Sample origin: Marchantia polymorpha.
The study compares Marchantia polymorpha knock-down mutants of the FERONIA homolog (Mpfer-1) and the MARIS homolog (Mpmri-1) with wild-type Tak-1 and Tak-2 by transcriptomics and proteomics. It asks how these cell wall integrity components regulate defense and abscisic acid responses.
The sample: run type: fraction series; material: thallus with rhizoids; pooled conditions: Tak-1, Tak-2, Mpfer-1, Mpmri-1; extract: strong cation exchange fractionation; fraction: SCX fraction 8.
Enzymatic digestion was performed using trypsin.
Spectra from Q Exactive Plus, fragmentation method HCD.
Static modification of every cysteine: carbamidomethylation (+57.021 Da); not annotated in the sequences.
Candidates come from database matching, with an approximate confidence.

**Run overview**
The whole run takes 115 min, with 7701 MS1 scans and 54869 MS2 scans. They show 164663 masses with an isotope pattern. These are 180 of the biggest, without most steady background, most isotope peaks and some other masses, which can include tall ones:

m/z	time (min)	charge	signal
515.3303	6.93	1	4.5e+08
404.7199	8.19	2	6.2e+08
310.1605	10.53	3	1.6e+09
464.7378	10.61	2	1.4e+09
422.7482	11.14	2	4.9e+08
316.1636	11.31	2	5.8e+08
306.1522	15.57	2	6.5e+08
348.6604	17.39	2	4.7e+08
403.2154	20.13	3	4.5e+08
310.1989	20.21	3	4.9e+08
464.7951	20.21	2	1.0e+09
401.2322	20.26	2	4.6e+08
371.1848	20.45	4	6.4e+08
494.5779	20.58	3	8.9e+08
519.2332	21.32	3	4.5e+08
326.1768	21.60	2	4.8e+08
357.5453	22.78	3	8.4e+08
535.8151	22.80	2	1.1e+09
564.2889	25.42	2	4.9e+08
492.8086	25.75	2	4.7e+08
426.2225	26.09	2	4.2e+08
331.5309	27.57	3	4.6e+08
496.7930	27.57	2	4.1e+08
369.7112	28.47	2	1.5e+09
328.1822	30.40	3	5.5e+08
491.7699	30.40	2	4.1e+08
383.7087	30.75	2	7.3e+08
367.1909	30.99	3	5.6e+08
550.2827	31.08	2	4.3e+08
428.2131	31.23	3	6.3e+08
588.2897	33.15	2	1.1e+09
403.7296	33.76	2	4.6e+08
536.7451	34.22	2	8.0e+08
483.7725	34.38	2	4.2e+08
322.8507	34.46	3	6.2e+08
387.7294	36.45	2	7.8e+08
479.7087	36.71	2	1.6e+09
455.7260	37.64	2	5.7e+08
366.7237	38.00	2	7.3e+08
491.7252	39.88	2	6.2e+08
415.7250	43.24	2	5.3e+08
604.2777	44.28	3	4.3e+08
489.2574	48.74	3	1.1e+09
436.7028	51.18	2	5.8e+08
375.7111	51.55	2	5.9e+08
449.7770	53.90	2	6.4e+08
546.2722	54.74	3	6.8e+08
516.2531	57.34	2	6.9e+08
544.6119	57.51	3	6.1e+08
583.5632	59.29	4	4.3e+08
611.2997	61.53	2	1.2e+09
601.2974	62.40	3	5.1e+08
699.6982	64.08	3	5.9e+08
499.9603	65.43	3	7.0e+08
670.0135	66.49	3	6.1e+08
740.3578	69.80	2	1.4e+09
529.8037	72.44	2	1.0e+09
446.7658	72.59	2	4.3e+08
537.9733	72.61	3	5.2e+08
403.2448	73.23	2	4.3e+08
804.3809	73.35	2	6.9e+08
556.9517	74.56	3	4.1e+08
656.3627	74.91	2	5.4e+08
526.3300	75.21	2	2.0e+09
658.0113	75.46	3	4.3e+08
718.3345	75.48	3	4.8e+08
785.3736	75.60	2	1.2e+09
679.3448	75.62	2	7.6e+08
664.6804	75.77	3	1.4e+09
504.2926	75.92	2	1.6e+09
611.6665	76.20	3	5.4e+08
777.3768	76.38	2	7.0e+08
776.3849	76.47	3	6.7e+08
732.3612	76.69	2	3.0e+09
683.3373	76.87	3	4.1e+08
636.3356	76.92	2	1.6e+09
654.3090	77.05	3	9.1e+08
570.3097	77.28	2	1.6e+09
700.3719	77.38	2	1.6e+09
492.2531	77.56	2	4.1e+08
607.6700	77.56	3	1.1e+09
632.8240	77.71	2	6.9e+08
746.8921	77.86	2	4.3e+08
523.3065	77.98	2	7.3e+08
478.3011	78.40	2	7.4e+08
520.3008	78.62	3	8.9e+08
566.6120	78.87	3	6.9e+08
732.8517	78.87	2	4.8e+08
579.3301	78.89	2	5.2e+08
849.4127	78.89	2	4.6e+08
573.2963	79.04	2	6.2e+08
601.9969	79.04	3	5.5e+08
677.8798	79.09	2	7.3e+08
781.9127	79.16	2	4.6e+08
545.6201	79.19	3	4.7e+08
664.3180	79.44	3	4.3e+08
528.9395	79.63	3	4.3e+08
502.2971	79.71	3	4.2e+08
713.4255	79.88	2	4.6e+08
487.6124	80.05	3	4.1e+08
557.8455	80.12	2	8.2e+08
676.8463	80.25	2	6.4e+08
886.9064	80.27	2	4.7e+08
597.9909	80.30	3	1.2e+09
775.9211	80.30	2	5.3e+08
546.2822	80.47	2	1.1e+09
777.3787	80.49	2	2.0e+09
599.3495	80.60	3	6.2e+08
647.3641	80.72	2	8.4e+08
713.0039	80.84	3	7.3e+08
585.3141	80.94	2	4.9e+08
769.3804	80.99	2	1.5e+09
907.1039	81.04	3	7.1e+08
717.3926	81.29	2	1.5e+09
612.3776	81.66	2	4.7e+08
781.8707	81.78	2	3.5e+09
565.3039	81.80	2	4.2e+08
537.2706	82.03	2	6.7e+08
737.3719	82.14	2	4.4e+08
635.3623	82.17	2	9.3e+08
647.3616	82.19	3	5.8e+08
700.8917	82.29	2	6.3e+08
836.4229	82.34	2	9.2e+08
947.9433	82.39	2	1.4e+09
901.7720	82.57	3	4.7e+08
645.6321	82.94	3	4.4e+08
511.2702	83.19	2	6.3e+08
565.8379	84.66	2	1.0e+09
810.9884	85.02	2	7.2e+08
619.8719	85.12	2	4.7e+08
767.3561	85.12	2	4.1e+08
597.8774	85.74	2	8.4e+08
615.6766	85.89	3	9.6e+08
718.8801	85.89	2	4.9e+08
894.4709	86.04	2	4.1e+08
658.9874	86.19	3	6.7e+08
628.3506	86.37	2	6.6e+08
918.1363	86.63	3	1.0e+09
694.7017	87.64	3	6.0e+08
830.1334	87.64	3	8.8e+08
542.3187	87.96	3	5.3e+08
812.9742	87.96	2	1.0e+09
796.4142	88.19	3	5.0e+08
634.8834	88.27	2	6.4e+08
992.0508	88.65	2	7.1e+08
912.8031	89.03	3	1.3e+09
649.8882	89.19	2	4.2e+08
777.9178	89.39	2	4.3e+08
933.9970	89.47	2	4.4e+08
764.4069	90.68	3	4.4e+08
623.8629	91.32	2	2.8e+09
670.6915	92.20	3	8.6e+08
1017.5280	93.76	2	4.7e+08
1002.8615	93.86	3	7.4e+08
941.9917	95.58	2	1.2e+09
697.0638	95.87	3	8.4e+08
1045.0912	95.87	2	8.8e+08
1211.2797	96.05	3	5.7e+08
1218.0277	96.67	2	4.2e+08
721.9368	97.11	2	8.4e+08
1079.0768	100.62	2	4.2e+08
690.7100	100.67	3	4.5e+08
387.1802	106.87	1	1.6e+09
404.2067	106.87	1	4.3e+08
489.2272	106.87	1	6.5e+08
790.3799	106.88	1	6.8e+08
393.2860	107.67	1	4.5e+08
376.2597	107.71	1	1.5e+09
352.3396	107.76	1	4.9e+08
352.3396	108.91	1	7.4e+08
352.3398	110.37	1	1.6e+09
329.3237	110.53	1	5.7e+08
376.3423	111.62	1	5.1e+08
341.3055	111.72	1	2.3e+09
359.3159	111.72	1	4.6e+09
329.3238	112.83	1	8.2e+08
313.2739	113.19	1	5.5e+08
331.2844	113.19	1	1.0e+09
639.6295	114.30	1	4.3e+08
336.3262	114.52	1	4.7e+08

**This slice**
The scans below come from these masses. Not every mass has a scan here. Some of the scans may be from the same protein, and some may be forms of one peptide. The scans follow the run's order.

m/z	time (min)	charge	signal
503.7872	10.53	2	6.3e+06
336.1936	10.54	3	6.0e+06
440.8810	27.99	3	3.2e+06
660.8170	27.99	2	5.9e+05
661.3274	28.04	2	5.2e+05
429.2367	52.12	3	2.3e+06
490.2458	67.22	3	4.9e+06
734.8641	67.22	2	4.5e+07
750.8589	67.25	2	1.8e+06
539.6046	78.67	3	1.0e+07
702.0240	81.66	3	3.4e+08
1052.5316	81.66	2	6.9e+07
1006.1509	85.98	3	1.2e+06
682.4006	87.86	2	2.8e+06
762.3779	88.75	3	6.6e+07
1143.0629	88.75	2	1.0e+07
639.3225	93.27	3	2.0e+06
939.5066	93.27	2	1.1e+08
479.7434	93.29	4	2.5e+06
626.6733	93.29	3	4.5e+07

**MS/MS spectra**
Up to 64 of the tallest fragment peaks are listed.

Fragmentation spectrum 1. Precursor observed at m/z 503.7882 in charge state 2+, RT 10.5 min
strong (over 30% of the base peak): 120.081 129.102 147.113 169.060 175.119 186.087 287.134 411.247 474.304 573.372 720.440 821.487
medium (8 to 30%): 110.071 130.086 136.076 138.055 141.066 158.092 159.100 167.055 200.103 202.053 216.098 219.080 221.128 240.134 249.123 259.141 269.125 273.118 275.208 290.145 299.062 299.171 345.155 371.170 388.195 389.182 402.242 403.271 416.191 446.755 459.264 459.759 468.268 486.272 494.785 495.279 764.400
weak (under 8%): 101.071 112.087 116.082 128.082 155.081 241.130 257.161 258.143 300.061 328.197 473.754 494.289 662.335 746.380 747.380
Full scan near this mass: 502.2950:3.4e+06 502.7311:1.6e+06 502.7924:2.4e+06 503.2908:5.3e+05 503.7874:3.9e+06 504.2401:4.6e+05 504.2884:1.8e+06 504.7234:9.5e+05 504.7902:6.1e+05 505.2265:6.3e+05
Interpreted peaks: {"y1": 147.113, "y2": 275.208, "y3": 403.271, "y4": 474.304, "y5": 573.372, "y6": 720.440, "y7": 821.487, "y7++": 411.247, "y8++": 468.268, "b2": 186.087, "b3": 287.134, "y1-H2O": 129.102, "y1-NH3": 130.086, "y7-H2O++": 402.242, "y8-H2O++": 459.264, "y8-NH3++": 459.759, "b2-NH3": 169.060, "b3-H2O": 269.125, "b4-H2O": 416.191, "a2": 158.092, "a3": 259.141, "precursor-H2O++": 494.785, "precursor-NH3++": 495.279, "int(AQ)": 200.103, "int(NT)": 216.098, "int(TF-CO)": 221.128, "int(TF)": 249.123, "int(QK)": 257.161, "int(VAQ)": 299.171, "int(AQK)": 328.197, "imm Q": 101.071, "imm F": 120.081}
Rank 1: ANTFVAQKK - 0.99
Source protein: malate dehydrogenase (AXG93_3756s1060, A0A176VFG8)

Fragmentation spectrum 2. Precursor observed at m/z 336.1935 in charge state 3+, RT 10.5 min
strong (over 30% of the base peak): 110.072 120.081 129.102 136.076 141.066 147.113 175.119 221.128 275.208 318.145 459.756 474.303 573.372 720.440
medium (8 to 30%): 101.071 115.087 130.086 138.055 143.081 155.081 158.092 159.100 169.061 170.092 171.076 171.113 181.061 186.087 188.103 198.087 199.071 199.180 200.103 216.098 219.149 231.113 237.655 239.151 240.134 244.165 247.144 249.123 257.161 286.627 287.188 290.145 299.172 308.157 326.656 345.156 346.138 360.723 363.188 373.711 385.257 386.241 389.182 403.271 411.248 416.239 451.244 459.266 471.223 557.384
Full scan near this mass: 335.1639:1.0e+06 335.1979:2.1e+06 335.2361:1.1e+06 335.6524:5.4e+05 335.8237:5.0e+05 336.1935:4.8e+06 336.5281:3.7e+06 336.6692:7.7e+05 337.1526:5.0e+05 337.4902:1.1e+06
The same neutral mass as scan 1, in a different charge state and at about the same time. Shared peaks include that scan's b2, y1, y2, y4, y5, y6 and y7++.
Interpreted peaks: {"y1": 147.113, "y2": 275.208, "y4": 474.303, "y4++": 237.655, "y5": 573.372, "y5++": 287.188, "y6": 720.440, "y6++": 360.723, "y7++": 411.248, "b2": 186.087, "y1-H2O": 129.102, "y1-NH3": 130.086, "y3-H2O": 385.257, "y3-NH3": 386.241, "y8-H2O++": 459.266, "y8-NH3++": 459.756, "b2-NH3": 169.061, "a2": 158.092, "int(VAQ)": 299.172, "imm Q": 101.071, "imm F": 120.081}
Rank 1: ANTFVAQKK - 0.99
Source protein: malate dehydrogenase (AXG93_3756s1060, A0A176VFG8)

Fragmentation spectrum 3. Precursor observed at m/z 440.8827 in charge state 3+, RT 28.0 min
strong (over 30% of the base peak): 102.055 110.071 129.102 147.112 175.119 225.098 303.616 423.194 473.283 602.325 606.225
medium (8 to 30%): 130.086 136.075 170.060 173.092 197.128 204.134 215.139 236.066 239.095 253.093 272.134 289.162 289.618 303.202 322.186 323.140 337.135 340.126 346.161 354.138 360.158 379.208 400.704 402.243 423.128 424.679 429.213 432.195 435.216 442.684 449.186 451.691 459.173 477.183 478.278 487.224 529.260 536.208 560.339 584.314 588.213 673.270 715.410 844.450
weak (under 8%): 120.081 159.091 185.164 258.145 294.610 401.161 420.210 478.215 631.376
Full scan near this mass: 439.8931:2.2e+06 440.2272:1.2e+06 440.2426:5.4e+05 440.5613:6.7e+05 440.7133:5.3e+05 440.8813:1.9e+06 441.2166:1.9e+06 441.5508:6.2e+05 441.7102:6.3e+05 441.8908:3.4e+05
Interpreted peaks: {"y1": 175.119, "y2": 289.162, "y3": 402.243, "y4": 473.283, "y5": 602.325, "y6": 715.410, "y7": 844.450, "b2": 253.093, "b3": 340.126, "b4": 477.183, "b4++": 239.095, "b5": 606.225, "b5++": 303.616, "b6++": 360.158, "b7++": 424.679, "y2-NH3": 272.134, "y5-H2O": 584.314, "b4-H2O": 459.173, "b5-H2O": 588.213, "b5-H2O++": 294.610, "a2": 225.098, "a4": 449.186, "int(SHE)": 354.138, "imm E": 102.055, "imm H": 110.071}
Rank 1: DHSHEIEALNR - 0.99
Source protein: Pre-mRNA-splicing factor SPF27 (AXG93_1616s1040, A0A176WSW6)

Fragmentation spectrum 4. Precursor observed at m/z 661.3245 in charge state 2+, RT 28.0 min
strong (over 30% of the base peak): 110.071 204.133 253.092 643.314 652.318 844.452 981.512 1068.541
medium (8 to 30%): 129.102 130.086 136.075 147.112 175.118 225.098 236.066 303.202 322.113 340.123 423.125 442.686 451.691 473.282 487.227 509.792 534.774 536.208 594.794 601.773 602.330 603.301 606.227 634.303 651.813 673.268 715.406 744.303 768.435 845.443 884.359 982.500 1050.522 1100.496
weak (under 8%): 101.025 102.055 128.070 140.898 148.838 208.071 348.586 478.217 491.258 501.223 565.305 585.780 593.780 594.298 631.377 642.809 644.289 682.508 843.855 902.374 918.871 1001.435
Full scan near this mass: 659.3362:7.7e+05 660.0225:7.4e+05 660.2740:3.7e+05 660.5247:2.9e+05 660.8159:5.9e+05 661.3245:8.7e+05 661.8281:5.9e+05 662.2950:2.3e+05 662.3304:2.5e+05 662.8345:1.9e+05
Interpreted peaks: {"y1": 175.118, "y4": 473.282, "y5": 602.330, "y6": 715.406, "y7": 844.452, "y8": 981.512, "y8++": 491.258, "y9": 1068.541, "y9++": 534.774, "y10++": 603.301, "b2": 253.092, "b3": 340.123, "b5": 606.227, "y9-H2O": 1050.522, "y10-H2O++": 594.298, "y10-NH3++": 594.794, "b3-H2O": 322.113, "a2": 225.098, "precursor-H2O++": 651.813, "imm E": 102.055, "imm H": 110.071, "precursor-H2O++ isotope": 652.318}
Rank 1: DHSHEIEALNR isolated at M+1 - 0.90
Source protein: Pre-mRNA-splicing factor SPF27 (AXG93_1616s1040, A0A176WSW6)

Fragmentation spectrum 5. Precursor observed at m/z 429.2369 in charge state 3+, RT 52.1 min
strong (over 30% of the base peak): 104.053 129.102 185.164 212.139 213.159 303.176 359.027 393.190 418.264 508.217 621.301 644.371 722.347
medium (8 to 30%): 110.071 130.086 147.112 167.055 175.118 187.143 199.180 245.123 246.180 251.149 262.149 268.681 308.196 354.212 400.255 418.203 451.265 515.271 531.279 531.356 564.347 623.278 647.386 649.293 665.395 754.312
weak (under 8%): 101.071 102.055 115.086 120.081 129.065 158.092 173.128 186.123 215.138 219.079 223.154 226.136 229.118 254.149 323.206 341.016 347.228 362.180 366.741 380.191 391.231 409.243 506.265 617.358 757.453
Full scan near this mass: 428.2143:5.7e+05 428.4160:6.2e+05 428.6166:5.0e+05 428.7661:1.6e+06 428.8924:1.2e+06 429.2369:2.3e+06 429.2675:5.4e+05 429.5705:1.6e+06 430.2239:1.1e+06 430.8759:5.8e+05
Interpreted peaks: {"y1": 175.118, "y2": 262.149, "y3": 393.190, "y4": 508.217, "y5": 621.301, "y6": 722.347, "y9++": 515.271, "b2": 129.065, "b4": 354.212, "b5": 451.265, "b5++": 226.136, "b6": 564.347, "b7": 665.395, "y1-NH3": 158.092, "y2-NH3": 245.123, "y9-H2O++": 506.265, "b3-H2O++": 120.081, "b7-H2O": 647.386, "a2": 101.071, "int(PPI)": 308.196, "int(KPP)": 323.206, "int(PPIT)": 409.243, "imm M": 104.053}
Rank 1: AGKPPITIDMSR - 0.99
Source protein: Pre-mRNA-splicing factor SPF27 (AXG93_1616s1040, A0A176WSW6)
Probable second peptide in the scan: HLEENMLATVK/3 at m/z 428.89, with y1 147.112, y2 246.180, b2 251.149, y3 347.228, b3 380.191, y4 418.264, b5 623.278, b6 754.312

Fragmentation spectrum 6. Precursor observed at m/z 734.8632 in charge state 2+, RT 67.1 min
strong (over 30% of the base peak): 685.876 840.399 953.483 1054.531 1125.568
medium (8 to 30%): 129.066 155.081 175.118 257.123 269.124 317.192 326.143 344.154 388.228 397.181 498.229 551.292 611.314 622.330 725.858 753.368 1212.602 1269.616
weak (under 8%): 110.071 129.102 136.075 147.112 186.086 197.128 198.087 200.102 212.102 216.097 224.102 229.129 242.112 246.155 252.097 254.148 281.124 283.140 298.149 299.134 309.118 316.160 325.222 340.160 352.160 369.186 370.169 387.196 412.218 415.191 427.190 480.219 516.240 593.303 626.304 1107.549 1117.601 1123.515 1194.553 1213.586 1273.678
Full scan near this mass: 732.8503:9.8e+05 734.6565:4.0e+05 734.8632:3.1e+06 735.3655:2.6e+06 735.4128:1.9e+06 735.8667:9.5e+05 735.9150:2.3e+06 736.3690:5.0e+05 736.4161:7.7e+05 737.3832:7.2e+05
Interpreted peaks: {"y1": 175.118, "y2": 246.155, "y3": 317.192, "y4": 388.228, "y5": 551.292, "y6": 622.330, "y7": 753.368, "y8": 840.399, "y9": 953.483, "y10": 1054.531, "y11": 1125.568, "y12": 1212.602, "y13": 1269.616, "b2": 129.066, "b3": 200.102, "b4": 257.123, "b5": 344.154, "b6": 415.191, "b7": 516.240, "y2-NH3": 229.129, "y11-H2O": 1107.549, "y13-H2O++": 626.304, "b5-H2O": 326.143, "b6-H2O": 397.181, "b7-H2O": 498.229, "b8-H2O": 611.314, "a5": 316.160, "a6": 387.196, "precursor-H2O++": 725.858, "int(GAG)": 186.086, "int(AGS-H2O)": 198.087, "int(AGS)": 216.097, "imm Y": 136.075}
Rank 1: AGAGSATLSMAYAAAR - 0.99
Source protein: malate dehydrogenase (AXG93_3756s1060, A0A176VFG8)

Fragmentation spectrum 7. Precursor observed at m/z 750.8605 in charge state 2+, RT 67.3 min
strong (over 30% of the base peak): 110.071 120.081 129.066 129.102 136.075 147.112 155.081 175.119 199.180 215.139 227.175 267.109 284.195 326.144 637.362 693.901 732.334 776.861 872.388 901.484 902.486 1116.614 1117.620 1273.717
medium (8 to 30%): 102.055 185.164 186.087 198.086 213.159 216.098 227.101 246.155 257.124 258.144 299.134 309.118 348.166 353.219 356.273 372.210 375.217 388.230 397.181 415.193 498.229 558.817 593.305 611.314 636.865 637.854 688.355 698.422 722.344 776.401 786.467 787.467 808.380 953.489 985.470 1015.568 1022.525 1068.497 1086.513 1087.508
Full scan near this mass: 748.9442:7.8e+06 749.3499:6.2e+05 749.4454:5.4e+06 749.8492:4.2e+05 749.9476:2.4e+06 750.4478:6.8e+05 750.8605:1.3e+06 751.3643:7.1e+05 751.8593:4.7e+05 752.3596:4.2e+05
Against scan 6, the neutral mass is about 31.99 Da heavier. Recurring here: scan 6's b2, b4, b6, y1, y2 and y4. Moved by the same mass: scan 6's y8 to 872.388, y9 to 985.470, y10 to 1086.513.
Interpreted peaks: {"y1": 175.119, "y2": 246.155, "y4": 388.230, "y8": 872.388, "y9": 985.470, "y10": 1086.513, "b2": 129.066, "b4": 257.124, "b6": 415.193, "b5-H2O": 326.144, "b6-H2O": 397.181, "b7-H2O": 498.229, "b8-H2O": 611.314, "int(GAG)": 186.087, "int(AGS-H2O)": 198.086, "int(AGS)": 216.098, "imm Y": 136.075, "y10 isotope": 1087.508}
Rank 1: AGAGSATLSM[Dioxidation]AYAAAR - 0.90
Source protein: malate dehydrogenase (AXG93_3756s1060, A0A176VFG8)

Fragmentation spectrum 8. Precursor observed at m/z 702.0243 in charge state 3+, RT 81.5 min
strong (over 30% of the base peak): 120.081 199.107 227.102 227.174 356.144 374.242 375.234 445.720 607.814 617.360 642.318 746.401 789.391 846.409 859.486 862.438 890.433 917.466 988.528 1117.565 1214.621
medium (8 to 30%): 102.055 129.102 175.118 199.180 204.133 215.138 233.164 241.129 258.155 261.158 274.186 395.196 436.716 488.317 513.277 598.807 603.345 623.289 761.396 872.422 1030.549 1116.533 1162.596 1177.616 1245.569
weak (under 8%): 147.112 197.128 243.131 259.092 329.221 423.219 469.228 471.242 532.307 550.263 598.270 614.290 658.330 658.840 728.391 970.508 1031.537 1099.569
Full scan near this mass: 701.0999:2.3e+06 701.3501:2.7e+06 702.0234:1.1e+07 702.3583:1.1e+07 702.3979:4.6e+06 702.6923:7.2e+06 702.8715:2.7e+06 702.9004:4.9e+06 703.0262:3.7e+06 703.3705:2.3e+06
Interpreted peaks: {"y1": 175.118, "y2": 274.186, "y3": 375.234, "y4": 488.317, "y5": 617.360, "y6": 746.401, "y7": 859.486, "y8": 988.528, "y9": 1117.565, "y10": 1214.621, "y10++": 607.814, "b2": 258.155, "b5": 513.277, "b6": 642.318, "b7": 789.391, "b7++": 395.196, "b8": 890.433, "b8++": 445.720, "b10": 1116.533, "b11": 1245.569, "b11++": 623.289, "y6-H2O": 728.391, "y8-H2O": 970.508, "y9-H2O": 1099.569, "y10-H2O++": 598.807, "b2-NH3": 241.129, "b8-H2O": 872.422, "b8-H2O++": 436.716, "a7": 761.396, "a8": 862.438, "int(LT-H2O)": 197.128, "int(TP)": 199.107, "int(LT)": 215.138, "int(PE)": 227.102, "int(EI)": 243.131, "int(EE)": 259.092, "int(PEE)": 356.144, "int(PEEI)": 469.228, "int(PEEIE)": 598.270, "imm E": 102.055, "imm F": 120.081}
Rank 1: TRPSAEFTPEEIEELTVR - 0.99
Source protein: malate dehydrogenase (AXG93_3756s1060, A0A176VFG8)
Probable second peptide in the scan: ILFLGAGEAGTGIGK/2 at m/z 702.40, with y1 147.112, y2 204.133, b2 227.174, b3 374.242, y6 532.307, y7 603.345, y11 917.466, b11 1030.549, y13 1177.616

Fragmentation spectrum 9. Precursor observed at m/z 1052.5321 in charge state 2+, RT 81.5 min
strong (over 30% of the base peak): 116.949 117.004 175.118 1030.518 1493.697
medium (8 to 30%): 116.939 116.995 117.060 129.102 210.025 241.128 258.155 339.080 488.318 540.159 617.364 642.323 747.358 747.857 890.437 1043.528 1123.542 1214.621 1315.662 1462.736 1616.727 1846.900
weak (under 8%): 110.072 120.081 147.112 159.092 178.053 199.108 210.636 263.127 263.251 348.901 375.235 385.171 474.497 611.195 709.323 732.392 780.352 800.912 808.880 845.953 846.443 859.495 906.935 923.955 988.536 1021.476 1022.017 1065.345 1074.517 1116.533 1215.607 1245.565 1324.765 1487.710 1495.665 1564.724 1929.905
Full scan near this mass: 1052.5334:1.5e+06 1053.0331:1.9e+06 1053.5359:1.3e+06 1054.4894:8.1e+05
Same neutral mass as scan 8, at another charge and at about the same time. The peaks in common include scan 8's b11, y1, y3, y4, y5, y7, y8 and y10.
Interpreted peaks: {"y1": 175.118, "y3": 375.235, "y4": 488.318, "y5": 617.364, "y7": 859.495, "y8": 988.536, "y10": 1214.621, "y11": 1315.662, "y12": 1462.736, "y16": 1846.900, "y16++": 923.955, "b2": 258.155, "b6": 642.323, "b8": 890.437, "b10": 1116.533, "b11": 1245.565, "b13": 1487.710, "b14": 1616.727, "b14++": 808.880, "b2-NH3": 241.128, "b16-H2O++": 906.935, "precursor-H2O++": 1043.528, "int(PSAE)": 385.171, "imm F": 120.081}
Rank 1: TRPSAEFTPEEIEELTVR - 0.99
Source protein: malate dehydrogenase (AXG93_3756s1060, A0A176VFG8)

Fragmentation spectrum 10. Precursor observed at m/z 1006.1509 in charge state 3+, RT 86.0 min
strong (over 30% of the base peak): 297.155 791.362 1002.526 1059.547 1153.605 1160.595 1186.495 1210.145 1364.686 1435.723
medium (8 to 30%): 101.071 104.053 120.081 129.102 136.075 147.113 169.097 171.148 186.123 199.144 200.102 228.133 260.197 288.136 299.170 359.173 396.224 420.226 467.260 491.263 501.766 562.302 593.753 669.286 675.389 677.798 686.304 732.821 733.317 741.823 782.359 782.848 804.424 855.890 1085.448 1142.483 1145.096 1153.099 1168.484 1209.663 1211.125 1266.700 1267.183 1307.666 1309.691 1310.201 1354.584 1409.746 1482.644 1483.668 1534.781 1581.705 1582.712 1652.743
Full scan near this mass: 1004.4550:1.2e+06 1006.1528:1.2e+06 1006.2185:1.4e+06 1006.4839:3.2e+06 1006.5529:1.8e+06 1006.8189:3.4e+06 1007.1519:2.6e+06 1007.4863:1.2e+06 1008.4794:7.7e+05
Interpreted peaks: {"y1": 147.113, "y2": 260.197, "y3": 420.226, "y4": 491.263, "y5": 562.302, "y6": 675.389, "y7": 804.424, "y9": 1002.526, "y9++": 501.766, "y10": 1059.547, "y11": 1160.595, "y12": 1307.666, "y13": 1364.686, "y14": 1435.723, "y15": 1534.781, "b3": 288.136, "b4": 359.173, "b10": 1085.448, "b11": 1186.495, "b11++": 593.753, "b13": 1354.584, "b13++": 677.798, "b14": 1482.644, "b14++": 741.823, "b15": 1581.705, "b15++": 791.362, "b16": 1652.743, "b11-H2O": 1168.484, "b13-NH3++": 669.286, "b14-H2O++": 732.821, "b14-NH3++": 733.317, "b15-H2O++": 782.359, "b15-NH3++": 782.848, "a2": 129.102, "int(PA)": 169.097, "int(AQ)": 200.102, "int(QV)": 228.133, "int(PAQ)": 297.155, "int(AQV)": 299.170, "int(PAQV)": 396.224, "int(PAQVA)": 467.260, "imm Q": 101.071, "imm M": 104.053, "imm F": 120.081, "b15 isotope": 1582.712}
Rank 1: GVMADLSHCNTPAQVAGFTGPTELAACLK - 0.99
Source protein: malate dehydrogenase (AXG93_3756s1060, A0A176VFG8)

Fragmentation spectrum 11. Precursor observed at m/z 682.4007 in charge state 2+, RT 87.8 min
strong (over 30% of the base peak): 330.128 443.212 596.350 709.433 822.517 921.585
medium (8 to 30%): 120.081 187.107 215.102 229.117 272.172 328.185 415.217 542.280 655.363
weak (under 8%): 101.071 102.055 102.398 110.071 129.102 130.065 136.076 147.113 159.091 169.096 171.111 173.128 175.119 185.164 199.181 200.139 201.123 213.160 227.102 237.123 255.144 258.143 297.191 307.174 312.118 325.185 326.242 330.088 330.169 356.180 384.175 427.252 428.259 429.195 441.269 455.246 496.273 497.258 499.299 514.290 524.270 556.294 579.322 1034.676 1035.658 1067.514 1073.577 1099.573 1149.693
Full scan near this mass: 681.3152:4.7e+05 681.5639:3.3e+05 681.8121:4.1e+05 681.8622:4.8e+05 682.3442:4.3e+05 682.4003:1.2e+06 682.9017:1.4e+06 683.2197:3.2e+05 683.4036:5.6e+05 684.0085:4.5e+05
Interpreted peaks: {"y1": 175.119, "y2": 272.172, "y4": 428.259, "y5": 499.299, "y6": 596.350, "y7": 709.433, "y8": 822.517, "y9": 921.585, "y10": 1034.676, "y11": 1149.693, "b2": 215.102, "b3": 330.128, "b4": 443.212, "b5": 542.280, "b6": 655.363, "y2-NH3": 255.144, "y6-NH3": 579.322, "b3-H2O": 312.118, "b5-H2O": 524.270, "a2": 187.107, "a4": 415.217, "int(PA)": 169.096, "int(LV-CO)": 185.164, "int(DL-CO)": 201.123, "int(LV)": 213.160, "int(DL)": 229.117, "int(PAGV)": 325.185, "int(LVI)": 326.242, "int(VDL)": 328.185, "int(VDLV)": 427.252, "int(DLVI)": 441.269}
Rank 1: DVDLVIIPAGVPR - 0.99
Source protein: malate dehydrogenase (AXG93_3756s1060, A0A176VFG8)

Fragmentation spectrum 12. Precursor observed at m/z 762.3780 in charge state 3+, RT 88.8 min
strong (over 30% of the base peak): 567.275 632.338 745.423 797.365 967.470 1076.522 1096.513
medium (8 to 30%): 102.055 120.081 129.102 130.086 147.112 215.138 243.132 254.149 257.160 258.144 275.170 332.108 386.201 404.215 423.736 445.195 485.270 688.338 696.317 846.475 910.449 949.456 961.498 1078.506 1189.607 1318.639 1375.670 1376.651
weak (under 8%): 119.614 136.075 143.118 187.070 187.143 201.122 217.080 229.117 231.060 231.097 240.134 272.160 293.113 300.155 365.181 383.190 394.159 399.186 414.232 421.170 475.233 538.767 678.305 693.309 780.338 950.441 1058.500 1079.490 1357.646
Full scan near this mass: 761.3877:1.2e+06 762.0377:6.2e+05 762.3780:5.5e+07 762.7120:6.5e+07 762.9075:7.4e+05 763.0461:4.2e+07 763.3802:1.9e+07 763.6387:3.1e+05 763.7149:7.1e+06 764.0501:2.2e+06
Interpreted peaks: {"y1": 147.112, "y2": 275.170, "y3": 404.215, "y4": 567.275, "y5": 696.317, "y6": 797.365, "y6++": 399.186, "y7": 910.449, "y8": 967.470, "y9": 1096.513, "b4": 414.232, "b5": 485.270, "b6": 632.338, "b7": 745.423, "b8": 846.475, "b8++": 423.736, "b9": 961.498, "b10": 1076.522, "b10++": 538.767, "b11": 1189.607, "b12": 1318.639, "b13": 1375.670, "b13++": 688.338, "y1-H2O": 129.102, "y1-NH3": 130.086, "y2-H2O": 257.160, "y2-NH3": 258.144, "y3-H2O": 386.201, "y5-H2O": 678.305, "y6-NH3": 780.338, "y8-H2O": 949.456, "y8-NH3": 950.441, "y8-H2O++": 475.233, "y9-H2O": 1078.506, "y9-NH3": 1079.490, "int(EG)": 187.070, "int(IT-CO)": 187.143, "int(VE-CO)": 201.122, "int(IT)": 215.138, "int(TD)": 217.080, "int(VE)": 229.117, "int(DD)": 231.060, "int(TE)": 231.097, "int(LE)": 243.132, "int(GLT-H2O)": 254.149, "int(GLT)": 272.160, "int(EY)": 293.113, "int(VEA)": 300.155, "int(TDD)": 332.108, "int(TEY)": 394.159, "int(YEQ)": 421.170, "int(ITDD)": 445.195, "imm E": 102.055, "imm F": 120.081, "imm Y": 136.075}
Rank 1: KGVEAFITDDLEGLTEYEQK - 0.99
Source protein: malate dehydrogenase (AXG93_3756s1060, A0A176VFG8)

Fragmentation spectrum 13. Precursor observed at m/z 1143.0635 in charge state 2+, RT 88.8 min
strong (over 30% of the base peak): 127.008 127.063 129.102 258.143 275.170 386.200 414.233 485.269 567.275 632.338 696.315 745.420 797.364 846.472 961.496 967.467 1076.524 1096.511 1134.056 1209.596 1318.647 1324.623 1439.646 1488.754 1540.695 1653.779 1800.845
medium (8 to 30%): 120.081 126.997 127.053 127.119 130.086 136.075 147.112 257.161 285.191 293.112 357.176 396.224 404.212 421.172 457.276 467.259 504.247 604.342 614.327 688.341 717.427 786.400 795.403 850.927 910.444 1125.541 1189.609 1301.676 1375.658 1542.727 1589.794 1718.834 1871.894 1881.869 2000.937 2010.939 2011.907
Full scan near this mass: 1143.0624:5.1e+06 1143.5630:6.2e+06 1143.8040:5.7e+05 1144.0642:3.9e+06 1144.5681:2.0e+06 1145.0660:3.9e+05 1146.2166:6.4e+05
Same neutral mass as scan 12, at another charge and at about the same time. The peaks in common include that scan's y2, y3, y4, y5, y6, y7, y8 and y9.
Interpreted peaks: {"y1": 147.112, "y2": 275.170, "y3": 404.212, "y4": 567.275, "y5": 696.315, "y6": 797.364, "y7": 910.444, "y8": 967.467, "y9": 1096.511, "y10": 1209.596, "y11": 1324.623, "y12": 1439.646, "y13": 1540.695, "y14": 1653.779, "y15": 1800.845, "y16": 1871.894, "y17": 2000.937, "b3": 285.191, "b4": 414.233, "b5": 485.269, "b6": 632.338, "b7": 745.420, "b8": 846.472, "b9": 961.496, "b10": 1076.524, "b11": 1189.609, "b12": 1318.647, "b13": 1375.658, "b13++": 688.341, "b14": 1488.754, "b15": 1589.794, "b15++": 795.403, "b16": 1718.834, "b18": 2010.939, "y1-H2O": 129.102, "y1-NH3": 130.086, "y2-H2O": 257.161, "y2-NH3": 258.143, "y3-H2O": 386.200, "b4-H2O": 396.224, "b5-H2O": 467.259, "b6-H2O": 614.327, "b15-H2O++": 786.400, "a5": 457.276, "a6": 604.342, "a7": 717.427, "precursor-H2O++": 1134.056, "int(EY)": 293.112, "int(GVEA)": 357.176, "int(YEQ)": 421.172, "imm F": 120.081, "imm Y": 136.075}
Rank 1: KGVEAFITDDLEGLTEYEQK - 0.99
Source protein: malate dehydrogenase (AXG93_3756s1060, A0A176VFG8)

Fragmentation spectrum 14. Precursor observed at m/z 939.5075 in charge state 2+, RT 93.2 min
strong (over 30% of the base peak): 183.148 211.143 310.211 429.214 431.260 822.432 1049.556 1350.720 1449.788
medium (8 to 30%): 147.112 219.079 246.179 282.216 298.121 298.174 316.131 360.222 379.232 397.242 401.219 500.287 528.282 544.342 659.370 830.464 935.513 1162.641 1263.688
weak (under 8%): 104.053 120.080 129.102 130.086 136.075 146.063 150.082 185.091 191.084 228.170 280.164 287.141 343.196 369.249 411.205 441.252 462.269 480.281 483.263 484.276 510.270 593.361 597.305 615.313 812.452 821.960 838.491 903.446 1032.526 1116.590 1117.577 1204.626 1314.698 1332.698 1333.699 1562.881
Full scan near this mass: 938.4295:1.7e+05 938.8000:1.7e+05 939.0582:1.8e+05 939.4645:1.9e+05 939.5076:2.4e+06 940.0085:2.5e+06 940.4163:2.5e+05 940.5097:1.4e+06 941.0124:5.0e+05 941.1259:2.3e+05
Interpreted peaks: {"y1": 147.112, "y2": 246.179, "y3": 360.222, "y4": 431.260, "y5": 544.342, "y6": 659.370, "y7": 822.432, "y8": 935.513, "y9": 1049.556, "y10": 1162.641, "y11": 1263.688, "y12": 1350.720, "y13": 1449.788, "y14": 1562.881, "y15++": 830.464, "b2": 219.079, "b3": 316.131, "b4": 429.214, "b5": 528.282, "b6": 615.313, "y1-H2O": 129.102, "y1-NH3": 130.086, "y2-H2O": 228.170, "y3-NH3": 343.196, "y9-NH3": 1032.526, "y12-H2O": 1332.698, "y12-NH3": 1333.699, "y15-NH3++": 821.960, "b3-H2O": 298.121, "b4-H2O": 411.205, "b5-H2O": 510.270, "b6-H2O": 597.305, "a2": 191.084, "a4": 401.219, "a5": 500.287, "int(PL-CO)": 183.148, "int(SP)": 185.091, "int(PL)": 211.143, "int(SPL-H2O)": 280.164, "int(SPL)": 298.174, "int(PLV)": 310.211, "int(SPLV)": 397.242, "imm M": 104.053, "imm Y": 136.075}
Rank 1: MSPLVSTLNLYDIANVK - 0.99
Source protein: malate dehydrogenase (AXG93_3756s1060, A0A176VFG8)

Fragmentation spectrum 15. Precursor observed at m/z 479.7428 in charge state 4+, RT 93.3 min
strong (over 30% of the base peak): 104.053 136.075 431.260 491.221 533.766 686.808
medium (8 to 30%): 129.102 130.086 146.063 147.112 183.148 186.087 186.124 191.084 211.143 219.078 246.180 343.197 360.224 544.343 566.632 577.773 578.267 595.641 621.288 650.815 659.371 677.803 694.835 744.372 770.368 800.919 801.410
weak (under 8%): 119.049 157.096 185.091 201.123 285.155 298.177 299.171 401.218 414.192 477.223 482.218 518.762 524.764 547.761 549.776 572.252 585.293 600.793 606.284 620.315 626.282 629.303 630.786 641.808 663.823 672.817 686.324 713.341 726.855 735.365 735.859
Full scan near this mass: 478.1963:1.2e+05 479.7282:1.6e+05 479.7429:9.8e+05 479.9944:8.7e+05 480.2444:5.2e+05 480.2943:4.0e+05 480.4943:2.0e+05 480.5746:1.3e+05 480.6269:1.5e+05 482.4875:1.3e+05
Against scan 14, the neutral mass is about 37.94 Da heavier. The peaks in common include scan 14's b2, y1, y2, y3, y4 and y5.
Interpreted peaks: {"y1": 147.112, "y2": 246.180, "y3": 360.224, "y4": 431.260, "y5": 544.343, "y10++": 600.793, "y12++": 694.835, "y13++": 744.372, "y14++": 800.919, "b2": 219.078, "y1-H2O": 129.102, "y1-NH3": 130.086, "y3-NH3": 343.197, "y12-NH3++": 686.324, "y13-H2O++": 735.365, "y13-NH3++": 735.859, "a2": 191.084, "int(ANV)": 285.155, "int(SPL)": 298.177, "int(IAN)": 299.171, "imm M": 104.053, "imm Y": 136.075}
Rank 1: MSPLVSTLNLYDIANVK, carrying a calcium ion in place of two protons (+37.947 Da) at an undetermined site - 0.90
Source protein: malate dehydrogenase (AXG93_3756s1060, A0A176VFG8)

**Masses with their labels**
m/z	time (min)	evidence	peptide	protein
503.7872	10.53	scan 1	ANTFVAQKK	malate dehydrogenase (A0A176VFG8)
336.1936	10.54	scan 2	ANTFVAQKK	malate dehydrogenase (A0A176VFG8)
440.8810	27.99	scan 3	DHSHEIEALNR	Pre-mRNA-splicing factor SPF27 (A0A176WSW6)
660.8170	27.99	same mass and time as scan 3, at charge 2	DHSHEIEALNR	Pre-mRNA-splicing factor SPF27 (A0A176WSW6)
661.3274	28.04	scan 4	DHSHEIEALNR isolated at M+1	Pre-mRNA-splicing factor SPF27 (A0A176WSW6)
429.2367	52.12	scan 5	AGKPPITIDMSR	Pre-mRNA-splicing factor SPF27 (A0A176WSW6)
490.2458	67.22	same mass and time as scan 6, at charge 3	AGAGSATLSMAYAAAR	malate dehydrogenase (A0A176VFG8)
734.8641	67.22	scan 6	AGAGSATLSMAYAAAR	malate dehydrogenase (A0A176VFG8)
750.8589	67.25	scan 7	AGAGSATLSM[Dioxidation]AYAAAR	malate dehydrogenase (A0A176VFG8)
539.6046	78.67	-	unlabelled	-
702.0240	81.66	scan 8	TRPSAEFTPEEIEELTVR	malate dehydrogenase (A0A176VFG8)
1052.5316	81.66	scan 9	TRPSAEFTPEEIEELTVR	malate dehydrogenase (A0A176VFG8)
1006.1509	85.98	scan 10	GVMADLSHCNTPAQVAGFTGPTELAACLK	malate dehydrogenase (A0A176VFG8)
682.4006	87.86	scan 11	DVDLVIIPAGVPR	malate dehydrogenase (A0A176VFG8)
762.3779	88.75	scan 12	KGVEAFITDDLEGLTEYEQK	malate dehydrogenase (A0A176VFG8)
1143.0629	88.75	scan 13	KGVEAFITDDLEGLTEYEQK	malate dehydrogenase (A0A176VFG8)
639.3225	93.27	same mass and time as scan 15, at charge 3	MSPLVSTLNLYDIANVK plus a calcium ion in place of two protons (+37.947 Da), site not determined	malate dehydrogenase (A0A176VFG8)
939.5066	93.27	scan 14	MSPLVSTLNLYDIANVK	malate dehydrogenase (A0A176VFG8)
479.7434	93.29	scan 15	MSPLVSTLNLYDIANVK and a calcium ion in place of two protons (+37.947 Da), position not fixed by the fragments	malate dehydrogenase (A0A176VFG8)
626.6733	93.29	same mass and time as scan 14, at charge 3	MSPLVSTLNLYDIANVK	malate dehydrogenase (A0A176VFG8)

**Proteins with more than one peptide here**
- Scans 1, 2, 6, 7, 8, 9, 10, 11, 12, 13, 14 and 15: 7 peptides of malate dehydrogenase (AXG93_3756s1060, A0A176VFG8). These scans cover residues 160-218, 291-299, 326-343, 356-371 and 411-430 of its 457 residues.
- Scans 3, 4 and 5: 2 peptides of Pre-mRNA-splicing factor SPF27 (AXG93_1616s1040, A0A176WSW6). These scans cover residues 91-102 and 171-181 of its 232 residues.